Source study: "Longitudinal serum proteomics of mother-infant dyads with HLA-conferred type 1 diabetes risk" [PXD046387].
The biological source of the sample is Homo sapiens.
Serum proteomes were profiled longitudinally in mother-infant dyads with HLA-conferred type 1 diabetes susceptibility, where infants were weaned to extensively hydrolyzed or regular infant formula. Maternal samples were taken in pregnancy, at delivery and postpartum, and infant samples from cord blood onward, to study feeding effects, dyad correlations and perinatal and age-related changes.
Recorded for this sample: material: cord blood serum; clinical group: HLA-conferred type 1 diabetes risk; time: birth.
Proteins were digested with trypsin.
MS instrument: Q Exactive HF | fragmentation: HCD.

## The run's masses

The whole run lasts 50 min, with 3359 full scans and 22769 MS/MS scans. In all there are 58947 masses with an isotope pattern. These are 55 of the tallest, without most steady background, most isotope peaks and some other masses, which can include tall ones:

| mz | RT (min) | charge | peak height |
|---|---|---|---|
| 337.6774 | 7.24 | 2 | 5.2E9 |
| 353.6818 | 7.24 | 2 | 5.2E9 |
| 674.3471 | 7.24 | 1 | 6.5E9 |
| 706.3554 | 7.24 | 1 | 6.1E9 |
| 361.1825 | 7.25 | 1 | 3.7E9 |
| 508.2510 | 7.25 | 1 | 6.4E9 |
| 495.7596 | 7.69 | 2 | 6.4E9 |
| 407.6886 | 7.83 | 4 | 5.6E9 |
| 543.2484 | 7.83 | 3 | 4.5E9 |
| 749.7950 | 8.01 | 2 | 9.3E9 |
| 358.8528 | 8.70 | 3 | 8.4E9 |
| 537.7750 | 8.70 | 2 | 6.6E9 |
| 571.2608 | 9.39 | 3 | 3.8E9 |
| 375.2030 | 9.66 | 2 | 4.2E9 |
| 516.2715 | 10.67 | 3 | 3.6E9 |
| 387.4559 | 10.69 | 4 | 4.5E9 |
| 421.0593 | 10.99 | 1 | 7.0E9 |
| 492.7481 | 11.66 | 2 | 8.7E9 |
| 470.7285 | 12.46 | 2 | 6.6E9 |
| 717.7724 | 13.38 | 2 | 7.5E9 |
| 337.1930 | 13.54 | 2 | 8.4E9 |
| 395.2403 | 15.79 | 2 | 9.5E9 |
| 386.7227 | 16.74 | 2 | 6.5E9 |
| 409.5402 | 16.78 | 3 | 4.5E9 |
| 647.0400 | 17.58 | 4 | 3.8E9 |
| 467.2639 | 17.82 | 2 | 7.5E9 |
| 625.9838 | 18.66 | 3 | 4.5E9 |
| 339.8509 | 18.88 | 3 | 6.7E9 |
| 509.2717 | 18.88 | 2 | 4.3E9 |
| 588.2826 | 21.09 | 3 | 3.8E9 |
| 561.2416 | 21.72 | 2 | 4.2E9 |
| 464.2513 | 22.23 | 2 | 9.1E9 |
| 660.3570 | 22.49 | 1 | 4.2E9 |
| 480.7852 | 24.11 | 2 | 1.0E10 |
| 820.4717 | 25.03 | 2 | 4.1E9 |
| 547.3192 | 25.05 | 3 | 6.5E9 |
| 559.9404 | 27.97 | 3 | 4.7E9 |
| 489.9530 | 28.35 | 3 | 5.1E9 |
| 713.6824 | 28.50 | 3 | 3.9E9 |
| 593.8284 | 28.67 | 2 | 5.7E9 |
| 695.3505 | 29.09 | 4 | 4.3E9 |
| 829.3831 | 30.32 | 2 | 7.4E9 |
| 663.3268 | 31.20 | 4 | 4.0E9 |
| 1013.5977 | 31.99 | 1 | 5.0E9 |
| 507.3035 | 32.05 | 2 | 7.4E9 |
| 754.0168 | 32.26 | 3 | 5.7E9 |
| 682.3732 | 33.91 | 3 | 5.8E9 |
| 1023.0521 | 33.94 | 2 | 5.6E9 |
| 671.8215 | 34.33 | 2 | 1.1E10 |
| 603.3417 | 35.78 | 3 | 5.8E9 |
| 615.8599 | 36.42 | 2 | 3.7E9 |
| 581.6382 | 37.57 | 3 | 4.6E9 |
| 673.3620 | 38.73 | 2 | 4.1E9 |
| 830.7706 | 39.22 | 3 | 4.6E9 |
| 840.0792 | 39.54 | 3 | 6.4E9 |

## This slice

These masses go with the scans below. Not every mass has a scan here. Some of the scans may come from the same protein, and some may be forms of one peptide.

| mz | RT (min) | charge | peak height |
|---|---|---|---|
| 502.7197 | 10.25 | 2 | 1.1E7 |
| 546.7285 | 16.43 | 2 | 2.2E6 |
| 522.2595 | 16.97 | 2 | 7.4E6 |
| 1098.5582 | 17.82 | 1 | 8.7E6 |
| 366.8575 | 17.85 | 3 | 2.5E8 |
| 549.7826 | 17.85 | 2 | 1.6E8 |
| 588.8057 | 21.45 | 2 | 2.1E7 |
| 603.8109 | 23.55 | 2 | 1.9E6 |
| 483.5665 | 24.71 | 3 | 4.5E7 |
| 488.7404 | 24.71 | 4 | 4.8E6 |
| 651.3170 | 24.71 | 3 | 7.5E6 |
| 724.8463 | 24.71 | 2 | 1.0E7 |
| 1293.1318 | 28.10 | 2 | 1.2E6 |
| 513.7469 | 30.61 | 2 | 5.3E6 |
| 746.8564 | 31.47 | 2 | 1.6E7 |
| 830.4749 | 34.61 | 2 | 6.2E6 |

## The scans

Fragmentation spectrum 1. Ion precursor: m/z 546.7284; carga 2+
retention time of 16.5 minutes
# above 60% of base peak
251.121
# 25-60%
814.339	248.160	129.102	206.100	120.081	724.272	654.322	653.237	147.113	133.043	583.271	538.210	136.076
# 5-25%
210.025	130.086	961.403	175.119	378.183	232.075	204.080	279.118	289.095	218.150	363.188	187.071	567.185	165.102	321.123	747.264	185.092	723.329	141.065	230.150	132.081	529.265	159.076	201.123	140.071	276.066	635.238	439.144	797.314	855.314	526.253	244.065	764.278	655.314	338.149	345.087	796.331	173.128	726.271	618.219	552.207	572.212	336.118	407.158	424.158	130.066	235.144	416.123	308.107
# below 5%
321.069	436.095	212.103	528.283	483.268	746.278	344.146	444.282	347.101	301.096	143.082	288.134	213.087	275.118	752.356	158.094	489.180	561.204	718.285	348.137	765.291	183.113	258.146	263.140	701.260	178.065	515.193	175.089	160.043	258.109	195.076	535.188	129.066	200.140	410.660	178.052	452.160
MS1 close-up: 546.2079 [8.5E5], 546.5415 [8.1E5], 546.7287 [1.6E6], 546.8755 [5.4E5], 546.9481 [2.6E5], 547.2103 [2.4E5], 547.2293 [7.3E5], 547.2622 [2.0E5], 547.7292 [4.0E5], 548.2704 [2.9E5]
Suggested sequence: MFC[Carbamidomethyl]AGYDTK
How sure: 99%
From: Coagulation factor X (F10, P00742)
Assignments: imm F (120.081); int AG (129.066); y1-H2O (129.102); y1-NH3 (130.086); imm C(cam) (133.043); imm Y (136.076); y1 (147.113); int C[Carbamidomethyl]A-CO (204.080); y2-H2O (230.150); int C[Carbamidomethyl]A (232.075); y2 (248.160); a2 (251.121); b2 (279.118); int C[Carbamidomethyl]AG (289.095); int FC[Carbamidomethyl] (308.107); int GYD (336.118); y3 (363.188); int AGYD (407.158); b3 (439.144); int C[Carbamidomethyl]AGY (452.160); y4 (526.253); parent-NH3²⁺ (538.210); y5 (583.271); y6 (654.322); y7-H2O (796.331); y7-NH3 (797.314); y7 (814.339); y8 (961.403)

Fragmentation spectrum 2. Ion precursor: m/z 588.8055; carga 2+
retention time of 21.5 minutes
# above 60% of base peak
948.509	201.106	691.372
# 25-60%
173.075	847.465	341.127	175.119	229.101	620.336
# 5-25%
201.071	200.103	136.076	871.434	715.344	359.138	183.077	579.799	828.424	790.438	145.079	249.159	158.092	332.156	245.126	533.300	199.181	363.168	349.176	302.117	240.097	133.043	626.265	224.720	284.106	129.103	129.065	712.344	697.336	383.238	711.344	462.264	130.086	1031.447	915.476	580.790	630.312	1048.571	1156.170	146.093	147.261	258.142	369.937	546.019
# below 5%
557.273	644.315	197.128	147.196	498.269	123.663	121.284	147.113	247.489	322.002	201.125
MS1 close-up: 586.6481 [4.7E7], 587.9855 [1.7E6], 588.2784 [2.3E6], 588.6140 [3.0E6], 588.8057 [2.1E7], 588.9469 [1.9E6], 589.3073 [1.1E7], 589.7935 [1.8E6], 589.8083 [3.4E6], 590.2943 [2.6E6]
Suggested sequence: no reliable match

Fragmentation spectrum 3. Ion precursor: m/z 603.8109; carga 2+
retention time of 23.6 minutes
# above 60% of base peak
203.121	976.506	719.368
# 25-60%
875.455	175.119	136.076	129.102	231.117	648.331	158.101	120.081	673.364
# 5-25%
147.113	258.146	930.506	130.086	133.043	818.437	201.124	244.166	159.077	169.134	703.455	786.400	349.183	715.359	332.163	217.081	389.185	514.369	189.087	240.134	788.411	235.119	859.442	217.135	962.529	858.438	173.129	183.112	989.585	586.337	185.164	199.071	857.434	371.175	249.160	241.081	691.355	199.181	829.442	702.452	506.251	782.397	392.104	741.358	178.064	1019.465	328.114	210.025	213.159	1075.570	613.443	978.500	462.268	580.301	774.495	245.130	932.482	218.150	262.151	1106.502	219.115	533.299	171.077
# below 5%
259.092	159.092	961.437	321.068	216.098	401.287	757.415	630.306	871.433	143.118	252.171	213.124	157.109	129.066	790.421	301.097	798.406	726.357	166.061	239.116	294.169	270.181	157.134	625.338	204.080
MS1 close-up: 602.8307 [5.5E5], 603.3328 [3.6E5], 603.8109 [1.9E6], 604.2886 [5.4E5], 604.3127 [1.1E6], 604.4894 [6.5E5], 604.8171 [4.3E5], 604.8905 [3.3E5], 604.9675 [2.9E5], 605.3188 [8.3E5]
Suggested sequence: MVTGVAS[Formyl]ALSSR
How sure: 90%
From: Hemoglobin subunit gamma-2 (HBG2, P69892) (or a close relative)
Assignments: y1-H2O (157.109); int TG (159.077); int VT-CO (173.129); y1 (175.119); int VT-H2O (183.112); int VT (201.124); a2 (203.121); b2 (231.117); int VTG-H2O (240.134); int VTG (258.146); y2 (262.151); b3 (332.163); y3 (349.183); b4-H2O (371.175); b4 (389.185); y4 (462.268); y5 (533.299); y6 (648.331); y7 (719.368); y8 (818.437); b9 (858.438); b9 iso1 (859.442); y9 (875.455); y10 (976.506); y11 (1075.570)

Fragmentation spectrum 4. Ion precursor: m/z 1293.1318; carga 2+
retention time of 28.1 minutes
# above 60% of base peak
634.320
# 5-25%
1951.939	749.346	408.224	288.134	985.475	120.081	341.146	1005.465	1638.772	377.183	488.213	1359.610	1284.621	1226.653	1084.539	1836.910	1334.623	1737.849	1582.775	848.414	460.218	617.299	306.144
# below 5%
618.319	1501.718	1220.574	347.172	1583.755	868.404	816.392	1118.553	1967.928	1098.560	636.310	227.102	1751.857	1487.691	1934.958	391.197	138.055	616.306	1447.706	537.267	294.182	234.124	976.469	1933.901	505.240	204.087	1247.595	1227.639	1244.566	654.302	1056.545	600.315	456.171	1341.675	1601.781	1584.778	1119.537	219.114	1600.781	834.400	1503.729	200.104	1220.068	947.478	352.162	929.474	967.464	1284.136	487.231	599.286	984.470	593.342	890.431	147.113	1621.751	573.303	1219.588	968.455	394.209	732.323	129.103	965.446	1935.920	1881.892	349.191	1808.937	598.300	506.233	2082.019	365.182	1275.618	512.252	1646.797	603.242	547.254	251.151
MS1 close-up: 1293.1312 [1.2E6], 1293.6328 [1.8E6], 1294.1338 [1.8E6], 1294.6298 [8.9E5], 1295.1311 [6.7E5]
Suggested sequence: GTFAQLSELHC[Carbamidomethyl]DKLHVDPENFK
How sure: 99%
From: Hemoglobin subunit gamma-2 (HBG2, P69892) (or a close relative)
Assignments: imm F (120.081); y1-H2O (129.103); y1 (147.113); int AQ (200.104); int FA (219.114); int PE (227.102); int LH (251.151); b3-H2O (288.134); y2 (294.182); b3 (306.144); int PEN (341.146); int FAQ (347.172); int HVD (352.162); b4 (377.183); y3-NH3 (391.197); y3 (408.224); int DPEN (456.171); b5-H2O (487.231); b5-NH3 (488.213); b5 (505.240); y4 (537.267); b6-H2O (600.315); y5-H2O (616.306); y5-NH3 (617.299); b6 (618.319); y5 (634.320); y6-NH3 (732.323); y6 (749.346); b8-H2O (816.392); b8 (834.400); y7 (848.414); b9-H2O (929.474); b9 (947.478); y8-H2O (967.464); y8-NH3 (968.455); b17²⁺ (976.469); y16²⁺ (984.470); y8 (985.475); a10 (1056.545); b10 (1084.539); y9 (1098.560); b21²⁺ (1220.068); b21²⁺ iso1 (1220.574); y10 (1226.653); b11 (1244.566); parent-NH3²⁺ (1284.621); y11 (1341.675); b12 (1359.610); b13 (1487.691); y12 (1501.718); b14-H2O (1582.775); b14-NH3 (1583.755); b14 (1600.781); b14 iso1 (1601.781); y13-NH3 (1621.751); y13 (1638.772); b15 (1737.849); y14 (1751.857); b16 (1836.910); b17 (1951.939); y16 (1967.928)

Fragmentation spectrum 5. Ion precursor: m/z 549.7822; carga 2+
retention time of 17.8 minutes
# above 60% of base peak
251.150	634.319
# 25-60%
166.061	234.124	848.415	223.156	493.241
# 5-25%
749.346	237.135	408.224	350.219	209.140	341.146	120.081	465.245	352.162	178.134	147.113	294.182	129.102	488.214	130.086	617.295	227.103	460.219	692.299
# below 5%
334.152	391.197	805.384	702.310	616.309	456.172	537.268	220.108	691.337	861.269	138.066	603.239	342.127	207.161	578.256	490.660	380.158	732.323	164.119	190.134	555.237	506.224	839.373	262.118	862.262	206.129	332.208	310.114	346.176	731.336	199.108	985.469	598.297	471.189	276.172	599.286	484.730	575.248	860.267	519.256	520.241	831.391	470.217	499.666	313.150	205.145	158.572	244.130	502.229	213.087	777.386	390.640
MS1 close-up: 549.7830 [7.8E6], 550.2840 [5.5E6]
Against scan 4, this peptide measures about 1486.70 Da lighter. Recurring here: scan 4's y1, y2, y3, y4, y5, y6, y7 and y8. Moved by the same mass: scan 4's b15 to 251.150 (b2 here), b16 to 350.219 (b3 here), b17 to 465.245 (b4 here).
Suggested sequence: LHVDPENFK
How sure: 99%
From: Hemoglobin subunit gamma-2 (HBG2, P69892) (or a close relative)
Assignments: imm F (120.081); y1-H2O (129.102); y1-NH3 (130.086); y1 (147.113); int PE-CO (199.108); int HV-CO (209.140); int DP (213.087); a2 (223.156); int PE (227.103); int NF-CO (234.124); int HV (237.135); b2 (251.150); int NF (262.118); y2-H2O (276.172); y2 (294.182); b3-H2O (332.208); int PEN (341.146); int DPE (342.127); b6²⁺ (346.176); b3 (350.219); int HVD (352.162); y3-NH3 (391.197); y3 (408.224); int DPEN (456.172); b4 (465.245); y8-NH3²⁺ (484.730); int PENF (488.214); y8²⁺ (493.241); y4-H2O (519.256); y4-NH3 (520.241); y4 (537.268); y5-H2O (616.309); y5-NH3 (617.295); y5 (634.319); b6 (691.337); y6-H2O (731.336); y6-NH3 (732.323); y6 (749.346); a7 (777.386); b7 (805.384); y7-NH3 (831.391); y7 (848.415); y8 (985.469)

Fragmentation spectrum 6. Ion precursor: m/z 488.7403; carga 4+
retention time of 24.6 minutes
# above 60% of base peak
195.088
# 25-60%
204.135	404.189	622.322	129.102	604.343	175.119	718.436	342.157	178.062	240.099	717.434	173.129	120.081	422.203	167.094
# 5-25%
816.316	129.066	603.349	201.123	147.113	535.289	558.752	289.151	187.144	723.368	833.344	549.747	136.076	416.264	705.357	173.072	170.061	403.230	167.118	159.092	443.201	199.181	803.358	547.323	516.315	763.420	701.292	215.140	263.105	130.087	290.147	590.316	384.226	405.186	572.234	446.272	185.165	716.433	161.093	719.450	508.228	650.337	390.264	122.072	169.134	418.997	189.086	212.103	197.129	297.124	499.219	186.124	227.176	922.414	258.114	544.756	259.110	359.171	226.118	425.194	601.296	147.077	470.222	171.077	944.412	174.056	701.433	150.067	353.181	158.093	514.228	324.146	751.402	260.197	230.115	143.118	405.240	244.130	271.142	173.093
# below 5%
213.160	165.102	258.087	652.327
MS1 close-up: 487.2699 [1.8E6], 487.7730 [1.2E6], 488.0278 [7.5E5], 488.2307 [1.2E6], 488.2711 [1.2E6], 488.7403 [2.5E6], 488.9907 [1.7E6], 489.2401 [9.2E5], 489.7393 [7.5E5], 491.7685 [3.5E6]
Suggested sequence: GHFTEEDKATITSLW[Dioxidation]GK
How sure: 90%
From: Hemoglobin subunit gamma-2 (HBG2, P69892) (or a close relative)
Assignments: imm F (120.081); y1-H2O (129.102); y1-NH3 (130.087); y1 (147.113); imm W (159.092); a2 (167.094); y2-H2O (186.124); b2 (195.088); y2 (204.135); b3-H2O (324.146); b3 (342.157); y6-H2O²⁺ (353.181); y3 (422.203); b4-H2O (425.194); b4 (443.201); b9-H2O²⁺ (499.219); b9²⁺ (508.228); y4 (535.289); b10-H2O²⁺ (549.747); b10²⁺ (558.752); y5 (622.322); b6 (701.292); y6-H2O (705.357); y6 (723.368); b7 (816.316); b8 (944.412)

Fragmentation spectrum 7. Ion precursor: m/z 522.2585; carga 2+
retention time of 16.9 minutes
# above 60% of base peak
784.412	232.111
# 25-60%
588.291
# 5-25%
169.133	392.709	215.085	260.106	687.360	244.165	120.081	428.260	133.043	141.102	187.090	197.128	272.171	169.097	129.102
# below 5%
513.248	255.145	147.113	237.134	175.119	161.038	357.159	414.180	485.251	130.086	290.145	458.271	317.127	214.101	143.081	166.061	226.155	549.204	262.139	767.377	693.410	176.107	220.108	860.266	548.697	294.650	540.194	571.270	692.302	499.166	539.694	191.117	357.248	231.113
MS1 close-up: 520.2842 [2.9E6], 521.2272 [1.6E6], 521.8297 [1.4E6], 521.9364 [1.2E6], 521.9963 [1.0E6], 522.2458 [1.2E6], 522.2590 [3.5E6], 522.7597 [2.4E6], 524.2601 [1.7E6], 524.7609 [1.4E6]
Suggested sequence: C[Carbamidomethyl]VPVC[Carbamidomethyl]GVPR
How sure: 99%
From: Complement C1s subcomponent (C1S, P09871)
Assignments: a1 (133.043); int VP-CO (169.133); y1 (175.119); int VP (197.128); a2 (232.111); y2-NH3 (255.145); b2 (260.106); y2 (272.171); y5²⁺ (294.650); int VC[Carbamidomethyl]G (317.127); b3 (357.159); y7²⁺ (392.709); int PVC[Carbamidomethyl]G (414.180); y4 (428.260); parent-H2O²⁺ (513.248); y5-NH3 (571.270); y5 (588.291); y6 (687.360); y7 (784.412)

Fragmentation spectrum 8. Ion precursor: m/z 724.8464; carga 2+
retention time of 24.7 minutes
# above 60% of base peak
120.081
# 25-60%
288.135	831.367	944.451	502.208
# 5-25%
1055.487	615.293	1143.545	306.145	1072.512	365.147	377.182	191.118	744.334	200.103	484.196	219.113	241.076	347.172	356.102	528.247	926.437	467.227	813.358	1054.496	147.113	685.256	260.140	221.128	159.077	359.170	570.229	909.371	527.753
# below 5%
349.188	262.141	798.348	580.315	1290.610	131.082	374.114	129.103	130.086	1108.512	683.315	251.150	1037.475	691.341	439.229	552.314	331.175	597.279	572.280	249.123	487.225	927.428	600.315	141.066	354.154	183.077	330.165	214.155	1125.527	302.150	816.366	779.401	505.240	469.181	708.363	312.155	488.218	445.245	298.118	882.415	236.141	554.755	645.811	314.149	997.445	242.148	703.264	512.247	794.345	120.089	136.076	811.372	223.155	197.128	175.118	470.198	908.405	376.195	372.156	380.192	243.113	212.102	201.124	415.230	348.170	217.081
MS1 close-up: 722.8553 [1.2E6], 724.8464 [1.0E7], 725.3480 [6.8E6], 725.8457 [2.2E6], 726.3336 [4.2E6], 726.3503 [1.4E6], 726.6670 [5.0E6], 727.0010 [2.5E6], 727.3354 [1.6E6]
Relative to scan 4, the neutral mass is about 1136.57 Da lighter. The peaks in common include scan 4's b3, b4, b5 and y1. Moved by the same mass: scan 4's y12 to 365.147 (y3 here), y13 to 502.208 (y4 here), y14 to 615.293 (y5 here), y16 to 831.367 (y7 here).
Suggested sequence: GTFAQLSELHCDK
How sure: 99%
From: Hemoglobin subunit gamma-2 (HBG2, P69892) (or a close relative)
Assignments: imm F (120.081); y1-H2O (129.103); y1-NH3 (130.086); a2 (131.082); b2-H2O (141.066); y1 (147.113); b2 (159.077); int FA-CO (191.118); int AQ (200.103); int LS (201.124); int QL-CO (214.155); int SE (217.081); int FA (219.113); int TF-CO (221.128); int LH-CO (223.155); int HC (241.076); int QL (242.148); int TF (249.123); int LH (251.150); y2 (262.141); b3-H2O (288.135); b3 (306.145); int LSE-H2O (312.155); int LSE (330.165); int FAQ (347.172); a4 (349.188); int HCD (356.102); b4-H2O (359.170); y3 (365.147); b4 (377.182); int ELH (380.192); int SELH (467.227); y4-H2O (484.196); b5-NH3 (488.218); y4 (502.208); b5 (505.240); y9-H2O²⁺ (527.753); y9-NH3²⁺ (528.247); y10²⁺ (572.280); y5-H2O (597.279); b6-H2O (600.315); y5 (615.293); y11²⁺ (645.811); y6 (744.334); y7-H2O (813.358); y7 (831.367); y8-H2O (926.437); y8-NH3 (927.428); y8 (944.451); y9-H2O (1054.496); y9-NH3 (1055.487); y9 (1072.512); y10-H2O (1125.527); y10 (1143.545); y11 (1290.610)

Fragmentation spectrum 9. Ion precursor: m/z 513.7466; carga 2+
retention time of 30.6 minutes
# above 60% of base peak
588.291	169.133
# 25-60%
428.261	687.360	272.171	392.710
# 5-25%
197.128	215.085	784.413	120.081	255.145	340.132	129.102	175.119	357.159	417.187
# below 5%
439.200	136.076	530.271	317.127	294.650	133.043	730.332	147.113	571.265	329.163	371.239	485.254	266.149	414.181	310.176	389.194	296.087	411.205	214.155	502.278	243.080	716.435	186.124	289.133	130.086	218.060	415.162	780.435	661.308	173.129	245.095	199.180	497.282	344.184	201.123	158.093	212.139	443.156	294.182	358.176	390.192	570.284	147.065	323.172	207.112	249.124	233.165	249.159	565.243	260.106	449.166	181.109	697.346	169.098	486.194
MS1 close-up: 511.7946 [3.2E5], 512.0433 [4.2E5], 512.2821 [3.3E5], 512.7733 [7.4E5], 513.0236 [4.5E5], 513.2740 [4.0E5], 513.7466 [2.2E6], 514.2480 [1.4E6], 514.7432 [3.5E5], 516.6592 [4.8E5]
Against scan 7, this peptide measures about 17.02 Da lighter. Recurring here: scan 7's y1, y2, y4, y5, y5²⁺, y6, y7 and y7²⁺. Shifted by that mass: that scan's b2 to 243.080, b3 to 340.132.
Suggested sequence: C[Pyro-carbamidomethyl]VPVC[Carbamidomethyl]GVPR
How sure: 75%
From: Complement C1s subcomponent (C1S, P09871), if the peptide is right
Assignments: imm C(cam) (133.043); y1-NH3 (158.093); int VP-CO (169.133); y1 (175.119); int VP (197.128); a2 (215.085); int C[Carbamidomethyl]G (218.060); b2 (243.080); y2-NH3 (255.145); int VC[Carbamidomethyl] (260.106); y2 (272.171); y5²⁺ (294.650); int VC[Carbamidomethyl]G (317.127); b3 (340.132); y6²⁺ (344.184); int PVC[Carbamidomethyl] (357.159); y3 (371.239); y7²⁺ (392.710); a4 (411.205); int PVC[Carbamidomethyl]G (414.181); y4 (428.261); b4 (439.200); y5-NH3 (571.265); y5 (588.291); y6 (687.360); y7 (784.413)

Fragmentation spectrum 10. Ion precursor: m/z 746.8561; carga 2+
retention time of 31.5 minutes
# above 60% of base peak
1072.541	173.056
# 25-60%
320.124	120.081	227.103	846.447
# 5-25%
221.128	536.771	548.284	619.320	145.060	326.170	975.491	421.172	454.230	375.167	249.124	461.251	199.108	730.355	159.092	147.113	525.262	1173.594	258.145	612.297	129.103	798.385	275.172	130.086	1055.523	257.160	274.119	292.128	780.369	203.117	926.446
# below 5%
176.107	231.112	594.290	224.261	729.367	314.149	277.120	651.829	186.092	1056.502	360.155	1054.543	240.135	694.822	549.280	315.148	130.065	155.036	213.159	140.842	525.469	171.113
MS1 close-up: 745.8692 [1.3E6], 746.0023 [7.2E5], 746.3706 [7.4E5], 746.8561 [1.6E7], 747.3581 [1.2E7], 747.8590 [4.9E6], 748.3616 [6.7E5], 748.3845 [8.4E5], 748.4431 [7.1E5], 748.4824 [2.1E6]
Suggested sequence: [Carbamyl]-EFTPEVQASWQK
How sure: 90%
From: Hemoglobin subunit gamma-2 (HBG2, P69892) (or a close relative)
Assignments: imm F (120.081); y1-H2O (129.103); y1-NH3 (130.086); a1 (145.060); y1 (147.113); imm W (159.092); int TP-CO (171.113); b1 (173.056); int TP (199.108); int FT-CO (221.128); int PE (227.103); int FT-H2O (231.112); int FT (249.124); y2-H2O (257.160); y2-NH3 (258.145); int SW (274.119); y2 (275.172); a2 (292.128); int WQ (315.148); b2 (320.124); int PEV (326.170); b3 (421.172); int PEVQ (454.230); y3 (461.251); y9²⁺ (536.771); y4 (548.284); int PEVQAS (612.297); y5 (619.320); y11-H2O²⁺ (651.829); y6-H2O (729.367); y6-NH3 (730.355); y7 (846.447); y8 (975.491); y9-NH3 (1055.523); y9 (1072.541); y10 (1173.594)

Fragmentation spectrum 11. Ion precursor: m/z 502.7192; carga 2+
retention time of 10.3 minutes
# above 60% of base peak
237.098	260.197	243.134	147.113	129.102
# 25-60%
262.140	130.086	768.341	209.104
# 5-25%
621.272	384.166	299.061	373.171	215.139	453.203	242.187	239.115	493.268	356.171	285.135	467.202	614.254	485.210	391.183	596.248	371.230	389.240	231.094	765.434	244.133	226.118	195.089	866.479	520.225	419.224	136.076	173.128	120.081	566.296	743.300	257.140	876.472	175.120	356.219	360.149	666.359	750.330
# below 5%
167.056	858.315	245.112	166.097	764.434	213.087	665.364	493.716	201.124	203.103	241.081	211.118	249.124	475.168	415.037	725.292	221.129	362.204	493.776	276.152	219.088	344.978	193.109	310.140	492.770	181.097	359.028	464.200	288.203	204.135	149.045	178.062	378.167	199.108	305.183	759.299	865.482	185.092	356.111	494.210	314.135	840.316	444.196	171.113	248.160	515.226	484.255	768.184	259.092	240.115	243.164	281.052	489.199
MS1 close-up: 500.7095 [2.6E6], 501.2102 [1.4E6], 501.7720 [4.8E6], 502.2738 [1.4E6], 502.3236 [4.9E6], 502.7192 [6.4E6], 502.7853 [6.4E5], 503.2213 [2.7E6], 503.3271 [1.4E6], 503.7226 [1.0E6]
Suggested sequence: [Acetyl]-GHFTEEDK
How sure: 99%
From: Hemoglobin subunit gamma-2 (HBG2, P69892) (or a close relative)
Assignments: imm F (120.081); y1-H2O (129.102); y1-NH3 (130.086); y1 (147.113); a2 (209.104); b2-H2O (219.088); int FT-CO (221.129); b2 (237.098); int EE-H2O (241.081); y2-NH3 (245.112); int FT (249.124); int HF-CO (257.140); int EE (259.092); y2 (262.140); int HF (285.135); a3 (356.171); y3-H2O (373.171); int FTE (378.167); b3 (384.166); y3 (391.183); y7-H2O²⁺ (444.196); y7²⁺ (453.203); b4-H2O (467.202); int TEED (475.168); b4 (485.210); parent-H2O²⁺ (493.716); parent-NH3²⁺ (494.210); int HFTE (515.226); y4 (520.225); b5-H2O (596.248); b5 (614.254); y5 (621.272); b6-H2O (725.292); b6 (743.300); y6-H2O (750.330); y6 (768.341); b7-H2O (840.316)

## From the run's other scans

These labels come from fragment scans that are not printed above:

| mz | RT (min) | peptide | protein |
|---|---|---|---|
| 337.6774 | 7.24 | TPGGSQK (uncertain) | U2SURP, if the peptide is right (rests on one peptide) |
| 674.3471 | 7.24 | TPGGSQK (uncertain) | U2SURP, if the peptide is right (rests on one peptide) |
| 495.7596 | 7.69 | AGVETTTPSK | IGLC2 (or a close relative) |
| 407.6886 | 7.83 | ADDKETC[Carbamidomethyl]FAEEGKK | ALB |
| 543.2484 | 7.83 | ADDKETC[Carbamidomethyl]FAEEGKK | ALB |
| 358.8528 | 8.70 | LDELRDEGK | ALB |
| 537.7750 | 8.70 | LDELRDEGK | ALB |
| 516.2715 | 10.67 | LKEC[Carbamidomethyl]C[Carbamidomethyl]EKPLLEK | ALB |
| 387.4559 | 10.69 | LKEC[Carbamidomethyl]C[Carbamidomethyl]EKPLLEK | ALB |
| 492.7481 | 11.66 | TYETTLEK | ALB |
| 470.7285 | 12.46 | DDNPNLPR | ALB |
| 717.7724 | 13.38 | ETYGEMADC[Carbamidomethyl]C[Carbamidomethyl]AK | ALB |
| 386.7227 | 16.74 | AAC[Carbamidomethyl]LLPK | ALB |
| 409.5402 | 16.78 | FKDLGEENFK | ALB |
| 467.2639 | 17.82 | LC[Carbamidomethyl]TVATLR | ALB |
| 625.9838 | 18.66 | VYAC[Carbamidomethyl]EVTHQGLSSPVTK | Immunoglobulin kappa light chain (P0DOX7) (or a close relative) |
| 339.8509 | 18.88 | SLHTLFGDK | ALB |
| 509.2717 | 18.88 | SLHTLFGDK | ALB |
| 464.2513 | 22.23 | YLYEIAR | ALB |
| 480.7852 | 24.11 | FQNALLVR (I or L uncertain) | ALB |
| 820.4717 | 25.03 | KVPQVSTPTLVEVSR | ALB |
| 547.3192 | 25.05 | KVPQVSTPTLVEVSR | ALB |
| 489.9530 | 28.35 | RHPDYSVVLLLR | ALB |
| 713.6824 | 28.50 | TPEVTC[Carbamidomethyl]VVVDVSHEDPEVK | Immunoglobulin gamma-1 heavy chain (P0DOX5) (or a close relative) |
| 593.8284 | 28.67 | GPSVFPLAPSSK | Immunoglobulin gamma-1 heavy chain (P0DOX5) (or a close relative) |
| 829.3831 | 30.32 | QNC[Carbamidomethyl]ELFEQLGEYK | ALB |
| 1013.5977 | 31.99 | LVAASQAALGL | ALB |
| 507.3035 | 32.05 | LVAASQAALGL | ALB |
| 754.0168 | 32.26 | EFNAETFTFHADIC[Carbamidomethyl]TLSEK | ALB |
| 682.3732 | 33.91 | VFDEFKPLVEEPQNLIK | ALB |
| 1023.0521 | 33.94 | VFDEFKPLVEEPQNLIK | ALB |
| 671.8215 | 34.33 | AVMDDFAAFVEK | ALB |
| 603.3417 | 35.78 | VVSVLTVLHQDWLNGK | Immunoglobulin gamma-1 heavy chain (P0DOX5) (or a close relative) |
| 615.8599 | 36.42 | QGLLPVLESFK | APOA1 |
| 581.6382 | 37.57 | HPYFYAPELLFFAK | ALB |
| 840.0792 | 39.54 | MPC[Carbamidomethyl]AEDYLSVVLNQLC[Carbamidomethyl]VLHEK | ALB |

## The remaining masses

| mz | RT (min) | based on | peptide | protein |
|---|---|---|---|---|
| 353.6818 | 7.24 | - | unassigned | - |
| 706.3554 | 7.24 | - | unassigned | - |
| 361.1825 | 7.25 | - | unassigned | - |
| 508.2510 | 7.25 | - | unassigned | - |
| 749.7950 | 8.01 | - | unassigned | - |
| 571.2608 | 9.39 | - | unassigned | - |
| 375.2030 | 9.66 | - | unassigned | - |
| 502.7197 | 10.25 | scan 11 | [Acetyl]-GHFTEEDK | HBG2 (or a close relative) |
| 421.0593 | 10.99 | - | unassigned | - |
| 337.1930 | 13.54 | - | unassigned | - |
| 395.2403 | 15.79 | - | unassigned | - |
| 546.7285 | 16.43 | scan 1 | MFC[Carbamidomethyl]AGYDTK | F10 |
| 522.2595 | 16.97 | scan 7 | C[Carbamidomethyl]VPVC[Carbamidomethyl]GVPR | C1S |
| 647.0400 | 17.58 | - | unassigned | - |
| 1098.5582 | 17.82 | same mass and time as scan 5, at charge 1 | LHVDPENFK | HBG2 (or a close relative) |
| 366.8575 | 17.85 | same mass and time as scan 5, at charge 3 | LHVDPENFK | HBG2 (or a close relative) |
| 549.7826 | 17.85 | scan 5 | LHVDPENFK | HBG2 (or a close relative) |
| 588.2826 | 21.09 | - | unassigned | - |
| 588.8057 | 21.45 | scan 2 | unassigned | - |
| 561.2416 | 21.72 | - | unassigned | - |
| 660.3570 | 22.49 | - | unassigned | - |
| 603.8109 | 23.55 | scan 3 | MVTGVAS[Formyl]ALSSR | HBG2 (or a close relative) |
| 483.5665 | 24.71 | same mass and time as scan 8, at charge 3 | GTFAQLSELHCDK | HBG2 (or a close relative) |
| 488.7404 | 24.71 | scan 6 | GHFTEEDKATITSLW[Dioxidation]GK | HBG2 (or a close relative) |
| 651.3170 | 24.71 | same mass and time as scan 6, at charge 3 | GHFTEEDKATITSLW[Dioxidation]GK | HBG2 (or a close relative) |
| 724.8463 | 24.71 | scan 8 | GTFAQLSELHCDK | HBG2 (or a close relative) |
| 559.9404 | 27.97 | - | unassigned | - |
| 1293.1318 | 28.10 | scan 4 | GTFAQLSELHC[Carbamidomethyl]DKLHVDPENFK | HBG2 (or a close relative) |
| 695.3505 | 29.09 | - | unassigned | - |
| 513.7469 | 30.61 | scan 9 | C[Pyro-carbamidomethyl]VPVC[Carbamidomethyl]GVPR (uncertain) | C1S, if the peptide is right |
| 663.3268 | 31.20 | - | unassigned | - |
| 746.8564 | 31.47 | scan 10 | [Carbamyl]-EFTPEVQASWQK | HBG2 (or a close relative) |
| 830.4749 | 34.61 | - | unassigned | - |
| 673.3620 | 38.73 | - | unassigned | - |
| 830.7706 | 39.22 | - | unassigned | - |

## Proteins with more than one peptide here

- Scans 3, 4, 5, 6, 8, 10 and 11: 7 peptides of Hemoglobin subunit gamma-2 (HBG2, P69892). These scans cover residues 2-18, 84-105 and 122-145 of its 147 residues. 6 of the peptides could also come from a close relative.